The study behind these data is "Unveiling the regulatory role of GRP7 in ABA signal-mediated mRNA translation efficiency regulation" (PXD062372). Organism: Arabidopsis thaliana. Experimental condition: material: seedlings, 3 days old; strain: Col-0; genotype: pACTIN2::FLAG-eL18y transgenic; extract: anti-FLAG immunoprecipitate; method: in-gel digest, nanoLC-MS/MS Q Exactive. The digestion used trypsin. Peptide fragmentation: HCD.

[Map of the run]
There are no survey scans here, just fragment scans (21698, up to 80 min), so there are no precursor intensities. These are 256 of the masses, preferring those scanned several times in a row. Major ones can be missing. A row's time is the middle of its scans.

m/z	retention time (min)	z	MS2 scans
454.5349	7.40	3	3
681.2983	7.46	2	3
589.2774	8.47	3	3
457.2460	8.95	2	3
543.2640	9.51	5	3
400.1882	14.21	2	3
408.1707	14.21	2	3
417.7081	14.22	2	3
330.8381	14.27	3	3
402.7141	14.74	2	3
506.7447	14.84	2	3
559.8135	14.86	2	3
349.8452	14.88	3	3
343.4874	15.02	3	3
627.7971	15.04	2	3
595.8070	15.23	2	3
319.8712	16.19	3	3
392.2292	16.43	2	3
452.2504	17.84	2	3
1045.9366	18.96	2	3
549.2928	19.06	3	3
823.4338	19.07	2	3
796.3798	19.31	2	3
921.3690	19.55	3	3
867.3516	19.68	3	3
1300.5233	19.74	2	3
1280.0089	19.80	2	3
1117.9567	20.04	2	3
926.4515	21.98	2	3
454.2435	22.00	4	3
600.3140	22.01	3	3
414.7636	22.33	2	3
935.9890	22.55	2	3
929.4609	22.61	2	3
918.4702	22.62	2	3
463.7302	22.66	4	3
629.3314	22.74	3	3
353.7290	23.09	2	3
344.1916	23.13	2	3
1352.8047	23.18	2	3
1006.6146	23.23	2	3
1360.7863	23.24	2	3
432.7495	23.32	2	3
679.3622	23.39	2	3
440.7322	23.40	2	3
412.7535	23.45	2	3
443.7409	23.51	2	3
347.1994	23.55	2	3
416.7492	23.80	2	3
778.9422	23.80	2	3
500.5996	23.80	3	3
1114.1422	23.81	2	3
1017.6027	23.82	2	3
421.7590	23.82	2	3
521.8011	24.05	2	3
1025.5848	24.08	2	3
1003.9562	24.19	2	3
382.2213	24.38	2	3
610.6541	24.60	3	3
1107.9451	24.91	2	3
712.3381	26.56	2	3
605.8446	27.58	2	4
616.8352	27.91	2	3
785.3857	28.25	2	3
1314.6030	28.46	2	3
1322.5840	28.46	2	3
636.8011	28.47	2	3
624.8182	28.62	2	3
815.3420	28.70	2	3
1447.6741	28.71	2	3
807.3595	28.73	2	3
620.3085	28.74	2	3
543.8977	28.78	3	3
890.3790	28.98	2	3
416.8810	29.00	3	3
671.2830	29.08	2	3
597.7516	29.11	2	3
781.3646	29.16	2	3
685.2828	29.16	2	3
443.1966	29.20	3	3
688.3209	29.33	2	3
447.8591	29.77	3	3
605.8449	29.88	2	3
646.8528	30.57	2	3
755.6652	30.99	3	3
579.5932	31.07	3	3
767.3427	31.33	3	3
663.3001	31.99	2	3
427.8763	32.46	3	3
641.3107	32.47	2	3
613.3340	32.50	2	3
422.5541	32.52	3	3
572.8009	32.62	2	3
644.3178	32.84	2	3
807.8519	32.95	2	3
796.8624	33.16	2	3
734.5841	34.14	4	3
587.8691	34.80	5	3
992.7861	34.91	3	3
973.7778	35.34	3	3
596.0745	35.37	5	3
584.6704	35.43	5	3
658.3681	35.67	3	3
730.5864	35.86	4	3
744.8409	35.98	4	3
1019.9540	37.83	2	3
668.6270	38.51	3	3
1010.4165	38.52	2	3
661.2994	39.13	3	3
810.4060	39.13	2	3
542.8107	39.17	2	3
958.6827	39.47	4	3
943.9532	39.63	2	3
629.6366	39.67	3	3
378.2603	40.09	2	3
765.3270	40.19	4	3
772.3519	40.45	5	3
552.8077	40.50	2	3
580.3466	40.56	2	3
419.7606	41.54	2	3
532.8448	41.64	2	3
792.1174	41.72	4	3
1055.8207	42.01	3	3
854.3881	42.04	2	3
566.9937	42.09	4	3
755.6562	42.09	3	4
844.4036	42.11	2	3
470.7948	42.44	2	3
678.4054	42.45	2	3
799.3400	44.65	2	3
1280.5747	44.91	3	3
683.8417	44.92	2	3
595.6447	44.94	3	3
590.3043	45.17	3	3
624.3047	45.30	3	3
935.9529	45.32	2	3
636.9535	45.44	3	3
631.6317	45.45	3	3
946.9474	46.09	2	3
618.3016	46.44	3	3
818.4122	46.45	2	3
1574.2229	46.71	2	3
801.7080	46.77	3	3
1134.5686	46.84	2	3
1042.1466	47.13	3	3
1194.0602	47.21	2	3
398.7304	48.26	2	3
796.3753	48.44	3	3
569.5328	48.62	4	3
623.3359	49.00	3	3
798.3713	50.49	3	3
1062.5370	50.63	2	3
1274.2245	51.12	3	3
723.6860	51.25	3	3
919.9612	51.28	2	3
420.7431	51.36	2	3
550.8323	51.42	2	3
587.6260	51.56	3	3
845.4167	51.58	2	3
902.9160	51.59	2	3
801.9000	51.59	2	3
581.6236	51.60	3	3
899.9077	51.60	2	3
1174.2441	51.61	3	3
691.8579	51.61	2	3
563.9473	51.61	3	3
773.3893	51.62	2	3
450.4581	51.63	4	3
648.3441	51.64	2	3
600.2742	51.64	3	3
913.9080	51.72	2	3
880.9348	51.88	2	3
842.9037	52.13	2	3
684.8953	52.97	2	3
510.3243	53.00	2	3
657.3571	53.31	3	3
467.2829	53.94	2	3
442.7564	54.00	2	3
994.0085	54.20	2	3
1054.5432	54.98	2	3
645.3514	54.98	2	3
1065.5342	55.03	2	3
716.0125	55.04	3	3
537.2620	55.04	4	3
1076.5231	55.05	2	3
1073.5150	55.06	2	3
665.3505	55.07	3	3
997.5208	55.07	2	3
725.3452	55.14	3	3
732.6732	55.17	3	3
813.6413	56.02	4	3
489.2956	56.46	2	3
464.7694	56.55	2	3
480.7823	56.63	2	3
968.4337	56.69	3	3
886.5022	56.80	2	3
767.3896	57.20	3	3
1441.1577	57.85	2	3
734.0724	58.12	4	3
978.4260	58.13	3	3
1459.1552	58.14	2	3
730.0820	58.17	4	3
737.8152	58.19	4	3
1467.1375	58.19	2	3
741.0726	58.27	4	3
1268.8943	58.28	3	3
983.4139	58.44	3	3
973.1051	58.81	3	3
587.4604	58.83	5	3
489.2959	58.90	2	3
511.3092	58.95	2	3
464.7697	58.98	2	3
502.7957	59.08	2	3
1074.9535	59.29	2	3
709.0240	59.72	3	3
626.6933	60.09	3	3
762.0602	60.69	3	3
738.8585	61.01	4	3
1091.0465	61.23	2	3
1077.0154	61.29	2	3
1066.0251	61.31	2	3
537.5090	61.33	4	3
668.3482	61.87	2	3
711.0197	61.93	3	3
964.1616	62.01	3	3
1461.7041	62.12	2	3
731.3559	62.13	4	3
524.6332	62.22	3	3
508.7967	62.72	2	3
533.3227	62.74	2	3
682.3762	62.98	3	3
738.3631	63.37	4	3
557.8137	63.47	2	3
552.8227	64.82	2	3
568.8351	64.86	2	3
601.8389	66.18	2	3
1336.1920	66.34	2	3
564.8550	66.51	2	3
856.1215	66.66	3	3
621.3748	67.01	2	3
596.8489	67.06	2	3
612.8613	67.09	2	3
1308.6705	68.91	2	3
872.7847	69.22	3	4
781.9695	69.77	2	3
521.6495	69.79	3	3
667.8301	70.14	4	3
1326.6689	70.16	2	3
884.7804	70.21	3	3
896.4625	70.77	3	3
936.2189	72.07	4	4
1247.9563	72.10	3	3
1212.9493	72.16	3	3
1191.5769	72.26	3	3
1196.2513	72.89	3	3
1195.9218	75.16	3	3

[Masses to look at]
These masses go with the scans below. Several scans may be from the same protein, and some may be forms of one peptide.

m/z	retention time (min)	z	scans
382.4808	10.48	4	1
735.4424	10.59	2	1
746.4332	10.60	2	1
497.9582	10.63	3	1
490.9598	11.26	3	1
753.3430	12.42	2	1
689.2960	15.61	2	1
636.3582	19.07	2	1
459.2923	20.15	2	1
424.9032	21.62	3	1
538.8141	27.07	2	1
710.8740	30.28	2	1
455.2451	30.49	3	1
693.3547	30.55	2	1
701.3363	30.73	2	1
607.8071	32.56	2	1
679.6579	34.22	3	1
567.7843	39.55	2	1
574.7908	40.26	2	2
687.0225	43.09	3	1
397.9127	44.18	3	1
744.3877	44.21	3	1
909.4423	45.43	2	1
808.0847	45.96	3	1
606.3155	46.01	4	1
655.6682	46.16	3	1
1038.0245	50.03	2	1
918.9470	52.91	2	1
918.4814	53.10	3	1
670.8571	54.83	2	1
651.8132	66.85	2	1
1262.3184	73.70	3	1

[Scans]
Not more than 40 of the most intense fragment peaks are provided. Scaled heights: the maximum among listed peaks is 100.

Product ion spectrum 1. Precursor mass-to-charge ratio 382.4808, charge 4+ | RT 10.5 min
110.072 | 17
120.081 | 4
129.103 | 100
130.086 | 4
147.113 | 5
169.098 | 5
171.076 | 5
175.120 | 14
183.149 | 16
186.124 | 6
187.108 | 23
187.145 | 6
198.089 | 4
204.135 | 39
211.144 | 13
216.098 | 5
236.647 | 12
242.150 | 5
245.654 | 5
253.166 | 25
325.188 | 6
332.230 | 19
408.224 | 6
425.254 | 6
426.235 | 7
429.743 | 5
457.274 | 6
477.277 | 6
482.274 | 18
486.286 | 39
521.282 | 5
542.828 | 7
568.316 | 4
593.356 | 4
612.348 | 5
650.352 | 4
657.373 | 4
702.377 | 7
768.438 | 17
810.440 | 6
Top hit: KVNTLIRPDGTKK(+57.02)
Certainty: 0.60
Next best: KVNTLIRPDGTK(+57.02)K (prob. 0.15)
These differ only in where the modification sits.
Protein: Large ribosomal subunit protein uL23z (RPL23AA, Q8LD46) (or a close relative), if the peptide is right
Annotation (first sequence):
204.135: y1
332.230: y2
245.654: y4(2+)
702.377: y6
429.743: y7(2+)
486.286: y8(2+)
542.828: y9(2+)
593.356: y10(2+)
186.124: y1-H2O
187.108: y1-NH3
236.647: y4-H2O(2+)
477.277: y8-H2O(2+)
211.144: b2-NH3
325.188: b3-NH3
425.254: b4-H2O
426.235: b4-NH3
482.274: int IRPD

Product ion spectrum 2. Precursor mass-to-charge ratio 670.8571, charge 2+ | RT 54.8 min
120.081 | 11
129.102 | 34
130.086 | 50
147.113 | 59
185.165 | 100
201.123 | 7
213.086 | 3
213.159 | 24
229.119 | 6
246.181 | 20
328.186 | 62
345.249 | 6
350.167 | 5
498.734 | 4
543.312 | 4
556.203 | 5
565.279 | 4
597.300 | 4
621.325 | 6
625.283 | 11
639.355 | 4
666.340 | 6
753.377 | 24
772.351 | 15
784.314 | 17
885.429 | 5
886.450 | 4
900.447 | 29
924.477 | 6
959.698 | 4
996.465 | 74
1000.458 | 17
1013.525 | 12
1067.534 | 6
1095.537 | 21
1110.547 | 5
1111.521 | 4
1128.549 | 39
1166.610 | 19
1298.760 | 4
Top hit: VIDLFSSPDVVK with a sodium ion in place of a proton (+21.982 Da) (unlocalised)
Certainty: 0.90
Protein: Small ribosomal subunit protein uS10z/uS10x (RPS20A, P49200) (or a close relative)
Annotation:
147.113: y1
246.181: y2
345.249: y3
666.340: y6
753.377: y7
900.447: y8
1013.525: y9
1128.549: y10
621.325: y11(2+)
213.159: b2
328.186: b3
996.465: b9
1095.537: b10
129.102: y1-H2O
130.086: y1-NH3
1110.547: y10-H2O
1111.521: y10-NH3
185.165: a2
1067.534: a10
201.123: int ID-CO
229.119: int ID
120.081: Imm-F

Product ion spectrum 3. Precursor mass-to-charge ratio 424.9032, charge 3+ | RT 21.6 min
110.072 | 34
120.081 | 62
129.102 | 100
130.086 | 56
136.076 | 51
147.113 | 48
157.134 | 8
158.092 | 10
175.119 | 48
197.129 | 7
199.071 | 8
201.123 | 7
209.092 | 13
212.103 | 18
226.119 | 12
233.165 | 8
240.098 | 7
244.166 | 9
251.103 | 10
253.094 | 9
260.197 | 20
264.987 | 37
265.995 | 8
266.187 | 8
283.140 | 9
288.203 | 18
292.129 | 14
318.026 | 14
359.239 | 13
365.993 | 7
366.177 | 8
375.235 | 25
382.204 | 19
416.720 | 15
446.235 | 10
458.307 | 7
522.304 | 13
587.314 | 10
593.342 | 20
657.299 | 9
Top hit: N(+0.98)KLDHYQILK
Certainty: 0.25
Next best: NKLDHYQ(+0.98)ILK (prob. 0.10)
These differ only in where the modification sits.
Protein: Large ribosomal subunit protein uL23z (RPL23AA, Q8LD46) (or a close relative), if the peptide is right
Annotation (first sequence):
147.113: y1
260.197: y2
129.102: y1-H2O
130.086: y1-NH3
226.119: b2-H2O
366.177: int LDH
110.072: Imm-H
136.076: Imm-Y

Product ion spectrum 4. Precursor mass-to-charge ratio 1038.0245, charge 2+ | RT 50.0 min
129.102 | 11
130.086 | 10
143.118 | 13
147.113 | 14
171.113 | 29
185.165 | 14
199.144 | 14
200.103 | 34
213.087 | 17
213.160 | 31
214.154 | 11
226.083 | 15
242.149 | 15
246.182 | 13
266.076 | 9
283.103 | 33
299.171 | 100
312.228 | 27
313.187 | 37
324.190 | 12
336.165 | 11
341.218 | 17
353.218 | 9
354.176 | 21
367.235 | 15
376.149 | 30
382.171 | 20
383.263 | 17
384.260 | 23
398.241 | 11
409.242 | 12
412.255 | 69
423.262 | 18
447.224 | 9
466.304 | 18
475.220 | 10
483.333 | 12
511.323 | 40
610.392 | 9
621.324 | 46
Top hit: no reliable match

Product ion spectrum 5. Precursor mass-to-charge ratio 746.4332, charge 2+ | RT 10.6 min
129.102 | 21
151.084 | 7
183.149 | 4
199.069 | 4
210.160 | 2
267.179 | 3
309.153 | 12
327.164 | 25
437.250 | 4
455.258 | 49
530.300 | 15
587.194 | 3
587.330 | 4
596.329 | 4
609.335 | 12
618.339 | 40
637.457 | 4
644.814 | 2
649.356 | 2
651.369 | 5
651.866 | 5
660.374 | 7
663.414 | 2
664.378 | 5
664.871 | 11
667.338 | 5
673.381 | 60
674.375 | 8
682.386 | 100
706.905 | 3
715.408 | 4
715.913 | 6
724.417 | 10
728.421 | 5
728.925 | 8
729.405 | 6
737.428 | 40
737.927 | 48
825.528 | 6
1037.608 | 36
Top hit: KVNTLIRPDGTKK with a sodium ion in place of a proton (+21.982 Da); the site is not settled
Certainty: 0.30
Protein: Large ribosomal subunit protein uL23z (RPL23AA, Q8LD46) (or a close relative), if the peptide is right
Annotation:
667.338: y6
682.386: y12(2+)
825.528: b7
530.300: b9(2+)
609.335: b11(2+)
673.381: b12(2+)
129.102: y1-H2O
210.160: b2-H2O
664.378: b12-H2O(2+)
664.871: b12-NH3(2+)
737.428: precursor-H2O(2+)
737.927: precursor-NH3(2+)

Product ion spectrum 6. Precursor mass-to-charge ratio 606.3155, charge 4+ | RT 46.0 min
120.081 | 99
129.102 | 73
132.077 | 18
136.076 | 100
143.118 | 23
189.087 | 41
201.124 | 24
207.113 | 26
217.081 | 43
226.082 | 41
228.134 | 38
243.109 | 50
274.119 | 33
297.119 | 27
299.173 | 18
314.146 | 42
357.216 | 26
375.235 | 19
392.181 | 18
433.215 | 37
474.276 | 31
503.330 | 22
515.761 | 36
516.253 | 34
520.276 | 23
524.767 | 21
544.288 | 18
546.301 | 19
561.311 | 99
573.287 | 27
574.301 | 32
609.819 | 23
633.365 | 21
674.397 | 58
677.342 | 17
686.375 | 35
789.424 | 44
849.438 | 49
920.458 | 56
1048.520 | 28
Top hit: SELKDLYINQAVQMDISGNRK
Certainty: 0.99
Protein: Small ribosomal subunit protein eS7y (RPS7B, Q9M885)
Annotation:
474.276: y4
561.311: y5
674.397: y6
789.424: y7
920.458: y8
1048.520: y9
524.767: y9(2+)
574.301: y10(2+)
609.819: y11(2+)
217.081: b2
573.287: b5
686.375: b6
849.438: b7
129.102: y1-H2O
544.288: y5-NH3
515.761: y9-H2O(2+)
516.253: y9-NH3(2+)
189.087: a2
201.124: int IS
228.134: int IN
243.109: int NQ
299.173: int QAV
314.146: int NQA
357.216: int LKD
392.181: int DLY
520.276: int KDLY
136.076: Imm-Y

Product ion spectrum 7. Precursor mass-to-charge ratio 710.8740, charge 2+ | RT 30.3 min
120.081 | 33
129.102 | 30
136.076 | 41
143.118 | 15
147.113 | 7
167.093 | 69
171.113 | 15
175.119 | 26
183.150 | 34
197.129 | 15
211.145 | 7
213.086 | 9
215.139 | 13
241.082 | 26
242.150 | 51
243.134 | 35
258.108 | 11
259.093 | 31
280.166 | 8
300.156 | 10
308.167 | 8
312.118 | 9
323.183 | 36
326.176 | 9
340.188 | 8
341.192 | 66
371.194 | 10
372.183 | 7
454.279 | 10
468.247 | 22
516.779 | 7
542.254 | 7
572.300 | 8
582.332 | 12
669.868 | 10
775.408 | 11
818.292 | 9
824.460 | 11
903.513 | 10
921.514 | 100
Top hit: AGLEEPLEQIH(+57.02)K
Certainty: 0.90
Protein: Small ribosomal subunit protein uS10z/uS10x (RPS20A, P49200)
Annotation:
147.113: y1
341.192: y2
454.279: y3
582.332: y4
824.460: y6
921.514: y7
242.150: b3
371.194: b4
129.102: y1-H2O
323.183: y2-H2O
903.513: y7-H2O
516.779: y8-H2O(2+)
300.156: int GLE
340.188: int EPL
468.247: int PLEQ
775.408: int PLEQIH(+57.02)

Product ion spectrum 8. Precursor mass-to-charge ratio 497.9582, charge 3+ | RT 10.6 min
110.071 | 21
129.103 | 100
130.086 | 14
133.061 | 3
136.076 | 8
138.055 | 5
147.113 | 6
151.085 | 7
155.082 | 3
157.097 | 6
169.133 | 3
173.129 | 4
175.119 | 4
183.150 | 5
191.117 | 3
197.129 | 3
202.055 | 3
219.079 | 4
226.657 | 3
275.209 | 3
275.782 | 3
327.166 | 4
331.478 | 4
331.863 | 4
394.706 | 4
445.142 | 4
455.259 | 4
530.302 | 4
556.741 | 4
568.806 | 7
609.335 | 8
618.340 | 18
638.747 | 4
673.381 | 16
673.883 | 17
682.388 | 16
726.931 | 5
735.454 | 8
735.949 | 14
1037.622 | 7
Top hit: KVNTLIRPDGTKK plus a sodium ion in place of a proton (+21.982 Da), site not determined
Certainty: 0.40
Protein: Large ribosomal subunit protein uL23z (RPL23AA, Q8LD46) (or a close relative), if the peptide is right
Annotation:
147.113: y1
275.209: y2
682.388: y12(2+)
455.259: y12(3+)
530.302: b9(2+)
609.335: b11(2+)
673.381: b12(2+)
129.103: y1-H2O
130.086: y1-NH3
673.883: b12(2+)+i

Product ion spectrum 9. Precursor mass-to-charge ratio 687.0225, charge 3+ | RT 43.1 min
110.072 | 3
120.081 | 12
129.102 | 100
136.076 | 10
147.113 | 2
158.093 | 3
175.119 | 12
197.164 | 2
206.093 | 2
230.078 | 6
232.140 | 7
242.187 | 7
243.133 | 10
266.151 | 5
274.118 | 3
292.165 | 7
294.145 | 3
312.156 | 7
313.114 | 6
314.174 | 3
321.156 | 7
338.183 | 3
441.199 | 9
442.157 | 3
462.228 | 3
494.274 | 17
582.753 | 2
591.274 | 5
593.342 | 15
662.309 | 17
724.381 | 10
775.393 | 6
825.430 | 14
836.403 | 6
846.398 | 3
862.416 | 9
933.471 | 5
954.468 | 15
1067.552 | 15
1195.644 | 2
Top hit: LKNDTEYKLETMVGVYR
Certainty: 0.98
Protein: Small ribosomal subunit protein eS7y (RPS7B, Q9M885)
Annotation:
175.119: y1
338.183: y2
494.274: y4
593.342: y5
724.381: y6
825.430: y7
954.468: y8
1067.552: y9
1195.644: y10
242.187: b2
158.093: y1-NH3
321.156: y2-NH3
846.398: b7-H2O
136.076: Imm-Y

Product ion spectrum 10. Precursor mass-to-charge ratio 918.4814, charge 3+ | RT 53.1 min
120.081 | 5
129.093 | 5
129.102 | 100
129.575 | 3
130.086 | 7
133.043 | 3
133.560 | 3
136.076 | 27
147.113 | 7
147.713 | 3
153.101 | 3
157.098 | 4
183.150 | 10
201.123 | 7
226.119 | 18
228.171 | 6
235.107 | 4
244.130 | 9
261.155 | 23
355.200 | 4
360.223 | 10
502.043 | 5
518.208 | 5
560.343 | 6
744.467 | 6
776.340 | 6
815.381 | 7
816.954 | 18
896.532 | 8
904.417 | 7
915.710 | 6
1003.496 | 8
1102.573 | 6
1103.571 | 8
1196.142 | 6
Top hit: KVVGC(+57.02)SC(+57.02)LVVKDFGEETTALSIVNK
Certainty: 0.90
Protein: Small ribosomal subunit protein eS12z (RPS12A, Q9S9P1)
Annotation:
147.113: y1
261.155: y2
360.223: y3
560.343: y5
744.467: y7
228.171: b2
1003.496: b9
1102.573: b10
129.102: y1-H2O
130.086: y1-NH3
244.130: y2-NH3
120.081: Imm-F
133.043: Imm-C(cam)
1103.571: b10+i

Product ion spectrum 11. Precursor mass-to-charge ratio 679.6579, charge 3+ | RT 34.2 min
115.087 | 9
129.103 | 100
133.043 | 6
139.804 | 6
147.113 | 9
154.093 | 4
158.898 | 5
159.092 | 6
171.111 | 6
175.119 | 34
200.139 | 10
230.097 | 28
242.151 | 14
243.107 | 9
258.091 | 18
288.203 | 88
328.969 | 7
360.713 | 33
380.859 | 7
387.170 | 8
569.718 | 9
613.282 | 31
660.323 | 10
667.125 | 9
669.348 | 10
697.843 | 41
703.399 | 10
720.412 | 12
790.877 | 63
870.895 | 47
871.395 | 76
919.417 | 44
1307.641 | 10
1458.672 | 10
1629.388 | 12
Top hit: KAPC(+57.02)GEGTNTWDRFELR
Certainty: 0.90
Protein: Small ribosomal subunit protein uS10z/uS10x (RPS20A, P49200) (or a close relative)
Annotation:
175.119: y1
288.203: y2
720.412: y5
360.713: y5(2+)
697.843: y11(2+)
790.877: y13(2+)
870.895: y14(2+)
919.417: y15(2+)
613.282: y15(3+)
200.139: b2
660.323: y10-H2O(2+)
230.097: int PC(+57.02)-CO
258.091: int PC(+57.02)
133.043: Imm-C(cam)
159.092: Imm-W
871.395: y14(2+)+i

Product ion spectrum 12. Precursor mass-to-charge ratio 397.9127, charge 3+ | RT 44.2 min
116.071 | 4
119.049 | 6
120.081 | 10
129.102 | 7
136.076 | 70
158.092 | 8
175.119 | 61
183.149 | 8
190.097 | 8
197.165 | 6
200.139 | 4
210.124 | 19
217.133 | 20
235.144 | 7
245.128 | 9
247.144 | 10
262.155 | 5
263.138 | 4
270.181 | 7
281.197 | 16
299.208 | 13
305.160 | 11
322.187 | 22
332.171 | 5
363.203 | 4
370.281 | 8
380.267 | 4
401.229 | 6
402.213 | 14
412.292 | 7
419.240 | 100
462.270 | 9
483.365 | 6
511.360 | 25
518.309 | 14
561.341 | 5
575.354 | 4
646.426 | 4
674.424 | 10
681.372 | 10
Top hit: KAVVIYVPFR
Certainty: 0.99
Protein: Small ribosomal subunit protein eS7y (RPS7B, Q9M885) (or a close relative)
Annotation:
175.119: y1
322.187: y2
419.240: y3
210.124: y3(2+)
518.309: y4
681.372: y5
200.139: b2
299.208: b3
511.360: b5
674.424: b6
158.092: y1-NH3
305.160: y2-NH3
401.229: y3-H2O
402.213: y3-NH3
281.197: b3-H2O
380.267: b4-H2O
483.365: a5
646.426: a6
217.133: int PF-CO
235.144: int YV-CO
245.128: int PF
263.138: int YV
270.181: int AVV
120.081: Imm-F
136.076: Imm-Y

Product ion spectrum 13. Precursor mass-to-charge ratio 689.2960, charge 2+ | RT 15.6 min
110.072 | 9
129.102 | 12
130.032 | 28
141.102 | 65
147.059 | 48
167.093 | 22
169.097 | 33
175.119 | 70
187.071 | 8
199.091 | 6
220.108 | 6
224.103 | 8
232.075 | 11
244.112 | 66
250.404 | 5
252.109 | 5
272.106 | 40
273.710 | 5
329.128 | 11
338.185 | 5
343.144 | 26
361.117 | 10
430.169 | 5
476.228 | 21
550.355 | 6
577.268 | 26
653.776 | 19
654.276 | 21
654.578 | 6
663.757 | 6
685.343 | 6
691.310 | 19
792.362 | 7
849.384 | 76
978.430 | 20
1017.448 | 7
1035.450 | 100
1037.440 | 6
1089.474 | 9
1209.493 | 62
Top hit: APC(+71.04)GEGTNTWDR
Certainty: 0.90
Protein: Small ribosomal subunit protein uS10z/uS10x (RPS20A, P49200) (or a close relative)
Annotation:
175.119: y1
476.228: y3
577.268: y4
691.310: y5
792.362: y6
849.384: y7
978.430: y8
1035.450: y9
1209.493: y10
653.776: y11(2+)
169.097: b2
343.144: b3
1017.448: y9-H2O
141.102: a2
187.071: int GE
232.075: int C(+71.04)G
244.112: int PC(+71.04)-CO
272.106: int PC(+71.04)
329.128: int PC(+71.04)G
361.117: int C(+71.04)GE
654.276: y11(2+)+i

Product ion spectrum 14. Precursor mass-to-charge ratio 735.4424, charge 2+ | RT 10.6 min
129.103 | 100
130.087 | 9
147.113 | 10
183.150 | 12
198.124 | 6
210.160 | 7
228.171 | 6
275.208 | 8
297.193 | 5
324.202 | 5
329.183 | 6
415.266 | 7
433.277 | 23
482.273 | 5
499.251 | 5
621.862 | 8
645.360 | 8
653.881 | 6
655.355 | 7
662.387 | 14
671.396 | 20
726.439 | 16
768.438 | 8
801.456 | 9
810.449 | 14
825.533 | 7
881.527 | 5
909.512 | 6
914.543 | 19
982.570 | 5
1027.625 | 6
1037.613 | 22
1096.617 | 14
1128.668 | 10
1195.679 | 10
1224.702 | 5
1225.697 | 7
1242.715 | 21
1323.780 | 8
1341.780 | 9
Top hit: KVNTLIRPDGTKK
Certainty: 0.99
Protein: Large ribosomal subunit protein uL23z (RPL23AA, Q8LD46) (or a close relative)
Annotation:
147.113: y1
275.208: y2
433.277: y4
645.360: y6
801.456: y7
914.543: y8
1027.625: y9
1128.668: y10
1242.715: y11
621.862: y11(2+)
1341.780: y12
671.396: y12(2+)
228.171: b2
825.533: b7
1037.613: b9
1195.679: b11
1323.780: b12
662.387: b12(2+)
129.103: y1-H2O
130.087: y1-NH3
415.266: y4-H2O
1224.702: y11-H2O
1225.697: y11-NH3
210.160: b2-H2O
324.202: b3-H2O
653.881: b12-NH3(2+)
726.439: precursor-H2O(2+)
329.183: int NTL
482.273: int IRPD
499.251: int PDGTK

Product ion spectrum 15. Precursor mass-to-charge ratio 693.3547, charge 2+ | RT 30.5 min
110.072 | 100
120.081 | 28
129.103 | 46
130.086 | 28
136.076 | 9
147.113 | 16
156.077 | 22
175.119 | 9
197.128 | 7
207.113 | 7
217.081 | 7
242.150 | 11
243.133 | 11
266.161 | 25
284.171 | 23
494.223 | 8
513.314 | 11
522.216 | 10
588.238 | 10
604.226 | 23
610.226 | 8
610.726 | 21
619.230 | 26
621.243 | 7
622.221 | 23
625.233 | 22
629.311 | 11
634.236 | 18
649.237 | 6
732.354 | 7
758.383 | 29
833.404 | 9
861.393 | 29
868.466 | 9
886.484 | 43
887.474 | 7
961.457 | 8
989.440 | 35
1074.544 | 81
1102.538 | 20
Top hit: AGLEEPLEQIHK and a sodium ion in place of a proton (+21.982 Da), position not fixed by the fragments
Certainty: 0.90
Protein: Small ribosomal subunit protein uS10z/uS10x (RPS20A, P49200)
Annotation:
147.113: y1
284.171: y2
242.150: b3
522.216: b5
732.354: b7
861.393: b8
1102.538: b10
129.103: y1-H2O
130.086: y1-NH3
266.161: y2-H2O
494.223: a5
833.404: a8
1074.544: a10
110.072: Imm-H

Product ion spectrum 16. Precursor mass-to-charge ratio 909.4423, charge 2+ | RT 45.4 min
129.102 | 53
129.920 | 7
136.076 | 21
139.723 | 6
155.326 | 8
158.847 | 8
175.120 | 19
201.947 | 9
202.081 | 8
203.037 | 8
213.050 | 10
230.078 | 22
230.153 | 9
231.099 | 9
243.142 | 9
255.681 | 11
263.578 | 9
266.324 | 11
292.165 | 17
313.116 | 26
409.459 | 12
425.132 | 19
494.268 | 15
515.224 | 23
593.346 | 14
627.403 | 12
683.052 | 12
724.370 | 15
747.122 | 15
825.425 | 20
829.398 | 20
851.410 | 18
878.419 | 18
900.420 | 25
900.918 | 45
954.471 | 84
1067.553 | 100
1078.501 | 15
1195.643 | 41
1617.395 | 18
Compared with scan 9, the neutral mass is about 241.18 Da lighter. Recurring here: scan 9's y1, y4, y5, y6, y7, y8, y9 and y10.
Top hit: NDTEYKLETMVGVYR
Certainty: 0.99
Protein: Small ribosomal subunit protein eS7y (RPS7B, Q9M885)
Annotation:
175.120: y1
494.268: y4
593.346: y5
724.370: y6
825.425: y7
954.471: y8
1067.553: y9
1195.643: y10
230.078: b2
213.050: b2-NH3
313.116: b3-H2O
202.081: a2
900.420: precursor-H2O(2+)
900.918: precursor-NH3(2+)
231.099: int TE
292.165: int YK
136.076: Imm-Y

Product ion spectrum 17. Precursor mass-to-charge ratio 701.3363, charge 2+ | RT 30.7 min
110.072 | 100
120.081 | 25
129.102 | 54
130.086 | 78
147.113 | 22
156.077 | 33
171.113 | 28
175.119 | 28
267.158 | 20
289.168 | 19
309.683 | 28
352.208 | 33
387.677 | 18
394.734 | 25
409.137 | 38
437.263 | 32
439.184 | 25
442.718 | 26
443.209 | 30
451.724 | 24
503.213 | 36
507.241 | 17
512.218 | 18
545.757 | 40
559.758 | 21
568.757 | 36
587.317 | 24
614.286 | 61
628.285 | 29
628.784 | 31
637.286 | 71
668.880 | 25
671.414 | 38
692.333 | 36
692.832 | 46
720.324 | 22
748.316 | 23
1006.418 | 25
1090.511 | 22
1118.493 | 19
Top hit: no confident match

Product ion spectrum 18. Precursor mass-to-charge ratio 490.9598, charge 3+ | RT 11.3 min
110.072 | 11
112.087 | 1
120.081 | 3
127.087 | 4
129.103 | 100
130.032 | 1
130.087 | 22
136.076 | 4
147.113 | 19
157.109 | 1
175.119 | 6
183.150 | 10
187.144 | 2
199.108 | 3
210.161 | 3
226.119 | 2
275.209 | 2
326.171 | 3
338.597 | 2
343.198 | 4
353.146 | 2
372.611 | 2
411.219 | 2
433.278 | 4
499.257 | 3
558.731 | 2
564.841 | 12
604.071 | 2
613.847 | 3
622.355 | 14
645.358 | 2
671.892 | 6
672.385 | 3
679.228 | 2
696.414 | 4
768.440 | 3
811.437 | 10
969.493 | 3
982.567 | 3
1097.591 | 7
Relative to scan 14, the neutral mass is about 0.99 Da heavier. The peaks in common include scan 14's y1, y2, y4 and y6. Shifted by that mass, divided by the ion's charge: that scan's y11(2+) to 622.355, y12(2+) to 671.892.
Top hit: KVN(+0.98)TLIRPDGTKK
Certainty: 0.99
Protein: Large ribosomal subunit protein uL23z (RPL23AA, Q8LD46) (or a close relative)
Annotation:
147.113: y1
275.209: y2
433.278: y4
645.358: y6
564.841: y10(2+)
622.355: y11(2+)
671.892: y12(2+)
343.198: b3
129.103: y1-H2O
130.087: y1-NH3
613.847: y11-NH3(2+)
210.161: b2-H2O
326.171: b3-NH3
112.087: Imm-R-NH3

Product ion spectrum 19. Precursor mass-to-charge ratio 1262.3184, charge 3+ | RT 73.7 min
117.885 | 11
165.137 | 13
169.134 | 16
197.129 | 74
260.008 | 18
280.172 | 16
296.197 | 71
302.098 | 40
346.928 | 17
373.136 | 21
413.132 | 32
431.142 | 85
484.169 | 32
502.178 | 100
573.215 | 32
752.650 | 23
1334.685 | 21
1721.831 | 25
Top hit: (+42.01)-SGDEAAPVVVPPPVAEPAAIPEDMDLMTALELTLRK
Certainty: 0.35
Protein: Small ribosomal subunit protein eS12z (RPS12A, Q9S9P1), if the peptide is right
Annotation:
302.098: b3
431.142: b4
502.178: b5
573.215: b6
413.132: b4-H2O
484.169: b5-H2O
169.134: int PV-CO
197.129: int PV
296.197: int PVV
373.136: int GDEA

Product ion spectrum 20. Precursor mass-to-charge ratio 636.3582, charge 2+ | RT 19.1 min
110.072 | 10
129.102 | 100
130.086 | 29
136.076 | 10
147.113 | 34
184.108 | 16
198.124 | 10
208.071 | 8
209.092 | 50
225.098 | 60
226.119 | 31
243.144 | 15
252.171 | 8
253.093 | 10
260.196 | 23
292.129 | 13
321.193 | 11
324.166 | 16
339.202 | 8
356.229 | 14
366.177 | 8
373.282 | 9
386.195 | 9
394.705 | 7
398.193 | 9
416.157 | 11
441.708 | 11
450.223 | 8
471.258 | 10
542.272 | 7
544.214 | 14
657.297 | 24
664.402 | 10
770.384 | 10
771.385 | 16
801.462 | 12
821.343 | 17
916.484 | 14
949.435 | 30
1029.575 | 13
Top hit: NKLDHYQILK
Certainty: 0.99
Protein: Large ribosomal subunit protein uL23z (RPL23AA, Q8LD46) (or a close relative)
Annotation:
147.113: y1
260.196: y2
373.282: y3
664.402: y5
801.462: y6
916.484: y7
1029.575: y8
243.144: b2
356.229: b3
471.258: b4
771.385: b6
386.195: b6(2+)
450.223: b7(2+)
129.102: y1-H2O
130.086: y1-NH3
226.119: b2-NH3
339.202: b3-NH3
441.708: b7-NH3(2+)
366.177: int LDH
416.157: int DHY
542.272: int HYQI
544.214: int DHYQ
110.072: Imm-H
136.076: Imm-Y

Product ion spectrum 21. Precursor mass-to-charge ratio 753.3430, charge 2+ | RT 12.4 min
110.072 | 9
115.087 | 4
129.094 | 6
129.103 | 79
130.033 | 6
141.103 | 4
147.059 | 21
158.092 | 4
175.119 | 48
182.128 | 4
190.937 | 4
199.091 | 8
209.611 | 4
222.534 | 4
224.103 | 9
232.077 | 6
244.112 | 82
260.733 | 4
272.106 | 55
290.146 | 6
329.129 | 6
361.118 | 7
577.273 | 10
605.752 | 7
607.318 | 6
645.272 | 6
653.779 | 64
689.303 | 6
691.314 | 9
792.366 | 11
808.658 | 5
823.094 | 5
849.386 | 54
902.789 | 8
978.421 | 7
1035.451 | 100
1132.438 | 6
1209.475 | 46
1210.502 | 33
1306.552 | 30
Against scan 13, this peptide measures about 128.09 Da heavier. Recurring here: scan 13's y1, y4, y5, y6, y7, y8, y9 and y11(2+).
Top hit: KAPC(+71.04)GEGTNTWDR
Certainty: 0.75
Protein: Small ribosomal subunit protein uS10z/uS10x (RPS20A, P49200) (or a close relative), if the peptide is right
Annotation:
175.119: y1
290.146: y2
577.273: y4
691.314: y5
792.366: y6
849.386: y7
978.421: y8
1035.451: y9
1306.552: y11
653.779: y11(2+)
689.303: y12(2+)
158.092: y1-NH3
645.272: y11-NH3(2+)
182.128: b2-H2O
232.077: int C(+71.04)G
244.112: int PC(+71.04)-CO
272.106: int PC(+71.04)
329.129: int PC(+71.04)G
361.118: int C(+71.04)GE

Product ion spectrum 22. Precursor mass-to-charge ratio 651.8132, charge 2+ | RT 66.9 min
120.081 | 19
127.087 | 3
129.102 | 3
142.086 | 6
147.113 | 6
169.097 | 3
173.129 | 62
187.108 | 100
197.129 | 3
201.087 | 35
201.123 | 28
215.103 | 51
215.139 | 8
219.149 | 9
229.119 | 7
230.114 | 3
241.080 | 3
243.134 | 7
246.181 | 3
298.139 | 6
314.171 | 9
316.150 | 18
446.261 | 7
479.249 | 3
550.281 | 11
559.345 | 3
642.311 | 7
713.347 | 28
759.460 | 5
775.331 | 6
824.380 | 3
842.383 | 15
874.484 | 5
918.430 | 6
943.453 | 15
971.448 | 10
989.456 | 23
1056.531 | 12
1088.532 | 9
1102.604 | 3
Top hit: DVVFEYPVIEA with a sodium ion in place of a proton (+21.982 Da) (unlocalised)
Certainty: 0.90
Protein: Small ribosomal subunit protein eS7y (RPS7B, Q9M885)
Annotation:
241.080: y2
550.281: y5
713.347: y6
842.383: y7
989.456: y8
1088.532: y9
215.103: b2
314.171: b3
824.380: y7-H2O
971.448: y8-H2O
187.108: a2
197.129: int PV
120.081: Imm-F

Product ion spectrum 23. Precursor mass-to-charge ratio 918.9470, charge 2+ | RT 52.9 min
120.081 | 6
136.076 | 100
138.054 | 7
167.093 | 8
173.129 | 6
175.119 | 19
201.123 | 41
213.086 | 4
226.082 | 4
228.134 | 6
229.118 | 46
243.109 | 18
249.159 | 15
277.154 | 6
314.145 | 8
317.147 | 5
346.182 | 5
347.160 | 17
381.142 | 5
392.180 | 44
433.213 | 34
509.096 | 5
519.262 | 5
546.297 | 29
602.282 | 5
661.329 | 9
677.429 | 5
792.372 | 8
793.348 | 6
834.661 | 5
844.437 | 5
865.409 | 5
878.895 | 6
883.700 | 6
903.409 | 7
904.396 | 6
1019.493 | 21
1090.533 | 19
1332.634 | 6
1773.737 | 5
Top hit: DLYINQAVQMDISGNR
Certainty: 0.99
Protein: Small ribosomal subunit protein eS7y (RPS7B, Q9M885)
Annotation:
175.119: y1
346.182: y3
433.213: y4
546.297: y5
661.329: y6
792.372: y7
1019.493: y9
1090.533: y10
1332.634: y12
229.118: b2
392.180: b3
903.409: y8-NH3
602.282: b5-NH3
201.123: a2
228.134: int IN
243.109: int NQ
249.159: int LY-CO
277.154: int LY
314.145: int NQA
136.076: Imm-Y

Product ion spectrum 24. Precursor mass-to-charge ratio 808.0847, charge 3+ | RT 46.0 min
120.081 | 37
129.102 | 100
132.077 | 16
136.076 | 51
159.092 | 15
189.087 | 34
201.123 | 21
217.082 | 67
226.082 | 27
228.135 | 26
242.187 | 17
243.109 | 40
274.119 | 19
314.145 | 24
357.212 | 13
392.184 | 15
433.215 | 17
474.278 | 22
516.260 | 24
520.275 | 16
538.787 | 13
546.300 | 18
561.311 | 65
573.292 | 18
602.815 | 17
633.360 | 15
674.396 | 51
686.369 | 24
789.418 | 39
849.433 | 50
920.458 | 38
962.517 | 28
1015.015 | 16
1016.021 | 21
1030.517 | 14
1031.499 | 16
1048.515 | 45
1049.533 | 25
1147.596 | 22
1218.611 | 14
Same neutral mass as scan 6, in a different charge state and at about the same time. Shared peaks include that scan's b6, b7, y4, y5, y6, y7, y8 and y9.
Top hit: SELKDLYINQAVQMDISGNRK
Certainty: 0.99
Protein: Small ribosomal subunit protein eS7y (RPS7B, Q9M885)
Annotation:
474.278: y4
561.311: y5
674.396: y6
789.418: y7
920.458: y8
1048.515: y9
1147.596: y10
1218.611: y11
217.082: b2
573.292: b5
686.369: b6
849.433: b7
962.517: b8
538.787: b9(2+)
602.815: b10(2+)
129.102: y1-H2O
1030.517: y9-H2O
1031.499: y9-NH3
516.260: y9-NH3(2+)
189.087: a2
201.123: int IS
228.135: int IN
242.187: int LK
243.109: int NQ
314.145: int NQA
357.212: int LKD
392.184: int DLY
520.275: int KDLY
136.076: Imm-Y

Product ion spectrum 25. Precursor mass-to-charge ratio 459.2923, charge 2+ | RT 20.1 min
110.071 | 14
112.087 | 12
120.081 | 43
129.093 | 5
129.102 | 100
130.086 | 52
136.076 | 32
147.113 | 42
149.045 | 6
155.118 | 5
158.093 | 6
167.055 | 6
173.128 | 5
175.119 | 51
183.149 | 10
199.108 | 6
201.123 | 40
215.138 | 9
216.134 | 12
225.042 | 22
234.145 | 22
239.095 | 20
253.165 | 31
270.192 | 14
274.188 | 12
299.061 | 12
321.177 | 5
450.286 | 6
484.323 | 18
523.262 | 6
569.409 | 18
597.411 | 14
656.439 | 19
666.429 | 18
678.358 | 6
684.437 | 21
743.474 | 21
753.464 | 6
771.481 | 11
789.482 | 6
Top hit: IRITLSSK
Certainty: 0.99
Protein: Small ribosomal subunit protein uS10z/uS10x (RPS20A, P49200) (or a close relative)
Annotation:
147.113: y1
234.145: y2
321.177: y3
270.192: b2
484.323: b4
597.411: b5
684.437: b6
771.481: b7
129.102: y1-H2O
130.086: y1-NH3
216.134: y2-H2O
253.165: b2-NH3
666.429: b6-H2O
753.464: b7-H2O
743.474: a7
450.286: precursor-H2O(2+)
112.087: Imm-R-NH3

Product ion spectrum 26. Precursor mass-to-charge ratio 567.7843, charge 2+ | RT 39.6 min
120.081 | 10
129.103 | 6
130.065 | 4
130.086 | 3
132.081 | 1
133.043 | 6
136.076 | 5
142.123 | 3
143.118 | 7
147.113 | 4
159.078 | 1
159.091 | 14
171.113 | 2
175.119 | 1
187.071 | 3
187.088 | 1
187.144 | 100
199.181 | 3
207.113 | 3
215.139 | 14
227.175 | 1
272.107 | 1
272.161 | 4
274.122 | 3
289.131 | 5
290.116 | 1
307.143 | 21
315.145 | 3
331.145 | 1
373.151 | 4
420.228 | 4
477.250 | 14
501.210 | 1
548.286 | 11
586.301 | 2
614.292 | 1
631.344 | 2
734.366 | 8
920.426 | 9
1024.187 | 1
Top hit: TLGEWAGLC(+57.02)K
Certainty: 0.99
Protein: Small ribosomal subunit protein eS12z (RPS12A, Q9S9P1) (or a close relative)
Annotation:
147.113: y1
307.143: y2
420.228: y3
477.250: y4
548.286: y5
734.366: y6
920.426: y8
215.139: b2
272.161: b3
129.103: y1-H2O
130.086: y1-NH3
289.131: y2-H2O
290.116: y2-NH3
187.144: a2
143.118: int LG-CO
159.078: int GE-CO
171.113: int LG
187.071: int GE
274.122: int LC(+57.02)
315.145: int WAG
331.145: int GLC(+57.02)
373.151: int GEW
133.043: Imm-C(cam)
159.091: Imm-W

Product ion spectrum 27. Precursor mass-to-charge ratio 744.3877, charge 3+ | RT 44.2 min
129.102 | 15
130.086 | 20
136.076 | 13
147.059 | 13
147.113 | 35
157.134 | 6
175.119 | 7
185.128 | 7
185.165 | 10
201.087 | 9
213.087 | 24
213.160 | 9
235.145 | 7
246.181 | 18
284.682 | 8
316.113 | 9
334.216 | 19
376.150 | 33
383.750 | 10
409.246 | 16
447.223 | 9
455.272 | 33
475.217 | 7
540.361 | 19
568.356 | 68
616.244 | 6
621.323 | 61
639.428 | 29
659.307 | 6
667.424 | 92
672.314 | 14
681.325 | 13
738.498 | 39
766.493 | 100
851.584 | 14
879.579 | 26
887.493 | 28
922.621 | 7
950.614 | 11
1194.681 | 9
Top hit: RVAQLVVLAEDC(+71.04)NQPDYVK
Certainty: 0.70
Protein: Small ribosomal subunit protein eS12z (RPS12A, Q9S9P1), if the peptide is right
Annotation:
147.113: y1
246.181: y2
409.246: y3
621.323: y5
455.272: b4
568.356: b5
284.682: b5(2+)
667.424: b6
334.216: b6(2+)
766.493: b7
383.750: b7(2+)
879.579: b8
950.614: b9
1194.681: b11
129.102: y1-H2O
130.086: y1-NH3
540.361: a5
639.428: a6
738.498: a7
851.584: a8
922.621: a9
157.134: int LA-CO
185.128: int LA
185.165: int LV-CO
201.087: int AE
213.087: int PD
213.160: int LV
316.113: int AED
376.150: int PDY
475.217: int PDYV
136.076: Imm-Y

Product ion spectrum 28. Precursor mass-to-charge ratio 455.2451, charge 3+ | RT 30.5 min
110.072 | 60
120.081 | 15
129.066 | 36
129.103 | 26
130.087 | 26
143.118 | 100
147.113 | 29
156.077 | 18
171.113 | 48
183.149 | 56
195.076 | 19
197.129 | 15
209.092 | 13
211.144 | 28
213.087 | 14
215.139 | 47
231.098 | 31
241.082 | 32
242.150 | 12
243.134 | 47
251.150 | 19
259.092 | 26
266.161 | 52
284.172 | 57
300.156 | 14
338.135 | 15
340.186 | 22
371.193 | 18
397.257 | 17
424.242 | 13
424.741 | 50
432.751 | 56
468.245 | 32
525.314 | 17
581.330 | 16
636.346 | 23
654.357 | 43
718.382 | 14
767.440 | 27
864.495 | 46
Against scan 7, this peptide measures about 57.02 Da lighter. Recurring here: scan 7's b3, b4 and y1. Moved by the same mass: that scan's y2 to 284.172, y3 to 397.257, y4 to 525.314, y6 to 767.440, y7 to 864.495.
Top hit: AGLEEPLEQIHK
Certainty: 0.99
Protein: Small ribosomal subunit protein uS10z/uS10x (RPS20A, P49200)
Annotation:
147.113: y1
284.172: y2
397.257: y3
525.314: y4
654.357: y5
767.440: y6
864.495: y7
432.751: y7(2+)
129.066: b2
242.150: b3
371.193: b4
129.103: y1-H2O
130.087: y1-NH3
266.161: y2-H2O
636.346: y5-H2O
424.242: y7-NH3(2+)
300.156: int GLE
340.186: int EPL
468.245: int PLEQ
581.330: int PLEQI
110.072: Imm-H

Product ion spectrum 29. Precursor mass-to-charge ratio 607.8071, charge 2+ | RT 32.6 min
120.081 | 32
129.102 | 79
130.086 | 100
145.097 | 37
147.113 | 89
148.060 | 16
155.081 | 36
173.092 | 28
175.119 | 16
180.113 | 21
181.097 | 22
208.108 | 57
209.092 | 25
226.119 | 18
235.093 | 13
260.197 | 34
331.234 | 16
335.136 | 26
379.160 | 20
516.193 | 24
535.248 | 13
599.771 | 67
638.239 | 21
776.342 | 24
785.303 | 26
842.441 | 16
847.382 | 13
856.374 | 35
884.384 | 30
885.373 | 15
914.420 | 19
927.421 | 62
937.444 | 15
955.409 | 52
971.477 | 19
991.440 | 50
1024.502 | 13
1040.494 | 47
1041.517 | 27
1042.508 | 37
Top hit: ATAENEFVALK with a sodium ion in place of a proton (+21.982 Da); the site is not settled
Certainty: 0.90
Annotation:
147.113: y1
260.197: y2
331.234: y3
971.477: y8
1042.508: y9
173.092: b2
638.239: b6
785.303: b7
884.384: b8
955.409: b9
129.102: y1-H2O
130.086: y1-NH3
1024.502: y9-H2O
155.081: b2-H2O
226.119: b3-H2O
145.097: a2
856.374: a8
927.421: a9
120.081: Imm-F

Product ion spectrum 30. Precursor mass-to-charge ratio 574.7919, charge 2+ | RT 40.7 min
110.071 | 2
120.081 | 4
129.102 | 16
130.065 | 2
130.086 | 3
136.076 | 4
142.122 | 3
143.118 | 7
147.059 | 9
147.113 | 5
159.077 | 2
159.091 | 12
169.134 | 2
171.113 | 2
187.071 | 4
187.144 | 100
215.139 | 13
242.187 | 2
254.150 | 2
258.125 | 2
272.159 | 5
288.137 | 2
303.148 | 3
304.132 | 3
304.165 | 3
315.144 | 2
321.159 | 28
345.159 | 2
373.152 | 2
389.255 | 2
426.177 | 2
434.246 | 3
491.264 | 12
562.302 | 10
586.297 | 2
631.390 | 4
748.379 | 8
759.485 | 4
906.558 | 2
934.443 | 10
Compared with scan 26, the neutral mass is about 14.02 Da heavier. The peaks in common include scan 26's b2, b3 and y1. Moved by the same mass: that scan's y2 to 321.159, y3 to 434.246, y4 to 491.264, y5 to 562.302, y6 to 748.379.
Top hit: TLGEWAGLC(+71.04)K
Certainty: 0.90
Protein: Small ribosomal subunit protein eS12z (RPS12A, Q9S9P1) (or a close relative)
Annotation:
147.113: y1
321.159: y2
434.246: y3
491.264: y4
562.302: y5
748.379: y6
934.443: y8
215.139: b2
272.159: b3
129.102: y1-H2O
130.086: y1-NH3
303.148: y2-H2O
304.132: y2-NH3
254.150: b3-H2O
187.144: a2
143.118: int LG-CO
159.077: int GE-CO
171.113: int LG
187.071: int GE
258.125: int WA
288.137: int LC(+71.04)
315.144: int WAG
345.159: int GLC(+71.04)
373.152: int GEW
159.091: Imm-W

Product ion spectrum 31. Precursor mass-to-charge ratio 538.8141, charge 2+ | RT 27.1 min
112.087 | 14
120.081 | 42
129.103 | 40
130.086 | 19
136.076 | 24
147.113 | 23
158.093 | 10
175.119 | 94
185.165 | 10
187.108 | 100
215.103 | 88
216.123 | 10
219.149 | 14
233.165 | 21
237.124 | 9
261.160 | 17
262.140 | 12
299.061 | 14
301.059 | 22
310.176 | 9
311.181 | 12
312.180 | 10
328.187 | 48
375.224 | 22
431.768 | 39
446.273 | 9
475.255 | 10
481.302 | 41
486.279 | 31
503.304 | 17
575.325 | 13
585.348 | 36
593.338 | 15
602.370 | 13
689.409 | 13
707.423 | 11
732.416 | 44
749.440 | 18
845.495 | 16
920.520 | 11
Top hit: DVIFVATRR
Certainty: 0.99
Protein: Small ribosomal subunit protein eS7y (RPS7B, Q9M885)
Annotation:
175.119: y1
503.304: y4
602.370: y5
749.440: y6
375.224: y6(2+)
431.768: y7(2+)
481.302: y8(2+)
215.103: b2
328.187: b3
475.255: b4
158.093: y1-NH3
486.279: y4-NH3
585.348: y5-NH3
732.416: y6-NH3
845.495: y7-NH3
310.176: b3-H2O
187.108: a2
233.165: int IF-CO
261.160: int IF
112.087: Imm-R-NH3
120.081: Imm-F

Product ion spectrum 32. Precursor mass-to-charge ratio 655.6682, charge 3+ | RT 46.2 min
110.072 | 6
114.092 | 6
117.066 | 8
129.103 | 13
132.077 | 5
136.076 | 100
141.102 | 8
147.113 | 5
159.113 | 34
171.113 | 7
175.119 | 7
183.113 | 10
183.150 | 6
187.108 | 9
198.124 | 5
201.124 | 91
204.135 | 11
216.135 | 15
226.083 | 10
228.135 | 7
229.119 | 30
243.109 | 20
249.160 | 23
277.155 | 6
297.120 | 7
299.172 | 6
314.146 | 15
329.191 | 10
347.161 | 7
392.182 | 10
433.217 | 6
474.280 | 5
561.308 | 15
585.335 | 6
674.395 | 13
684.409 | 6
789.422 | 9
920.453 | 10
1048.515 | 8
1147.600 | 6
Compared with scan 23, this peptide measures about 128.10 Da heavier. Shared peaks include scan 23's b2 and b3. Shifted by that mass: scan 23's y3 to 474.280 (y4 here), y4 to 561.308 (y5 here), y5 to 674.395 (y6 here), y6 to 789.422 (y7 here), y9 to 1147.600 (y10 here).
Top hit: DLYINQAVQMDISGNRK
Certainty: 0.99
Protein: Small ribosomal subunit protein eS7y (RPS7B, Q9M885)
Annotation:
147.113: y1
474.280: y4
561.308: y5
674.395: y6
789.422: y7
920.453: y8
1048.515: y9
1147.600: y10
229.119: b2
392.182: b3
129.103: y1-H2O
329.191: y6-NH3(2+)
201.124: a2
171.113: int AV
228.135: int IN
243.109: int NQ
249.160: int LY-CO
277.155: int LY
299.172: int QAV
314.146: int NQA
136.076: Imm-Y

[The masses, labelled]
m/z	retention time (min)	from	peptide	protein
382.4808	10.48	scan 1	KVNTLIRPDGTKK(+57.02) (uncertain)	RPL23AA (or a close relative), if the peptide is right
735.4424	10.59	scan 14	KVNTLIRPDGTKK	RPL23AA (or a close relative)
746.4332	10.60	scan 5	KVNTLIRPDGTKK with a sodium ion in place of a proton (+21.982 Da); the site is not settled (only a guess)	RPL23AA (or a close relative), if the peptide is right
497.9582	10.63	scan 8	KVNTLIRPDGTKK plus a sodium ion in place of a proton (+21.982 Da), site not determined (only a guess)	RPL23AA (or a close relative), if the peptide is right
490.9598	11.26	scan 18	KVN(+0.98)TLIRPDGTKK	RPL23AA (or a close relative)
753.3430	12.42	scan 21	KAPC(+71.04)GEGTNTWDR (uncertain)	RPS20A (or a close relative), if the peptide is right
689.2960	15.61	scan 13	APC(+71.04)GEGTNTWDR	RPS20A (or a close relative)
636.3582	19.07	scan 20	NKLDHYQILK	RPL23AA (or a close relative)
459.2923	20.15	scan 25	IRITLSSK	RPS20A (or a close relative)
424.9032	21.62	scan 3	N(+0.98)KLDHYQILK (only a guess)	RPL23AA (or a close relative), if the peptide is right
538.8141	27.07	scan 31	DVIFVATRR	RPS7B
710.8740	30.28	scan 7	AGLEEPLEQIH(+57.02)K	RPS20A
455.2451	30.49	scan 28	AGLEEPLEQIHK	RPS20A
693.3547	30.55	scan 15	AGLEEPLEQIHK and a sodium ion in place of a proton (+21.982 Da), position not fixed by the fragments	RPS20A
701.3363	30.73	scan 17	unlabelled	-
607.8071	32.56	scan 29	ATAENEFVALK with a sodium ion in place of a proton (+21.982 Da) (unlocalised)	-
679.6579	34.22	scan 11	KAPC(+57.02)GEGTNTWDRFELR	RPS20A (or a close relative)
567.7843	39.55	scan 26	TLGEWAGLC(+57.02)K	RPS12A (or a close relative)
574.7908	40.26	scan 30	TLGEWAGLC(+71.04)K	RPS12A (or a close relative)
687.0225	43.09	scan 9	LKNDTEYKLETMVGVYR	RPS7B
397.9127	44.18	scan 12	KAVVIYVPFR	RPS7B (or a close relative)
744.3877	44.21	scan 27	RVAQLVVLAEDC(+71.04)NQPDYVK (uncertain)	RPS12A, if the peptide is right
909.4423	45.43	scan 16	NDTEYKLETMVGVYR	RPS7B
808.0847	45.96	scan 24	SELKDLYINQAVQMDISGNRK	RPS7B
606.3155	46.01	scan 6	SELKDLYINQAVQMDISGNRK	RPS7B
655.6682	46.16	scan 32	DLYINQAVQMDISGNRK	RPS7B
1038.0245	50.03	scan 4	unlabelled	-
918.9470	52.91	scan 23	DLYINQAVQMDISGNR	RPS7B
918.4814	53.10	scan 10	KVVGC(+57.02)SC(+57.02)LVVKDFGEETTALSIVNK	RPS12A
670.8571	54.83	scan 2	VIDLFSSPDVVK + a sodium ion in place of a proton (+21.982 Da) (site open)	RPS20A (or a close relative)
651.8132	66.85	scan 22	DVVFEYPVIEA plus a sodium ion in place of a proton (+21.982 Da), site not determined	RPS7B
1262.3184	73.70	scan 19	(+42.01)-SGDEAAPVVVPPPVAEPAAIPEDMDLMTALELTLRK (only a guess)	RPS12A, if the peptide is right

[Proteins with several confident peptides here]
- Scans 2, 7, 11, 13, 15, 25 and 28: 5 peptides of Small ribosomal subunit protein uS10z/uS10x (RPS20A, P49200). These scans cover residues 13-32, 72-88 and 93-104 of its 124 residues. 4 of the peptides could also come from a close relative. Scan 21 may belong here too.
- Scans 6, 9, 12, 16, 22, 23, 24, 31 and 32: 8 peptides of Small ribosomal subunit protein eS7y (RPS7B, Q9M885). These scans cover residues 39-68, 92-100, 159-175 and 181-191 of its 191 residues. 1 of the peptides could also come from a close relative.
- Scans 10, 26 and 30: 2 peptides of Small ribosomal subunit protein eS12z (RPS12A, Q9S9P1). These scans cover residues 97-106 and 115-139 of its 144 residues. 1 of the peptides could also come from a close relative. Scans 19 and 27 may belong here too.
- Scans 14, 18 and 20: 2 peptides of Large ribosomal subunit protein uL23z (RPL23AA, Q8LD46). These scans cover residues 67-76 and 121-133 of its 154 residues. Each could also come from a close relative. Scans 1, 3, 5 and 8 may belong here too.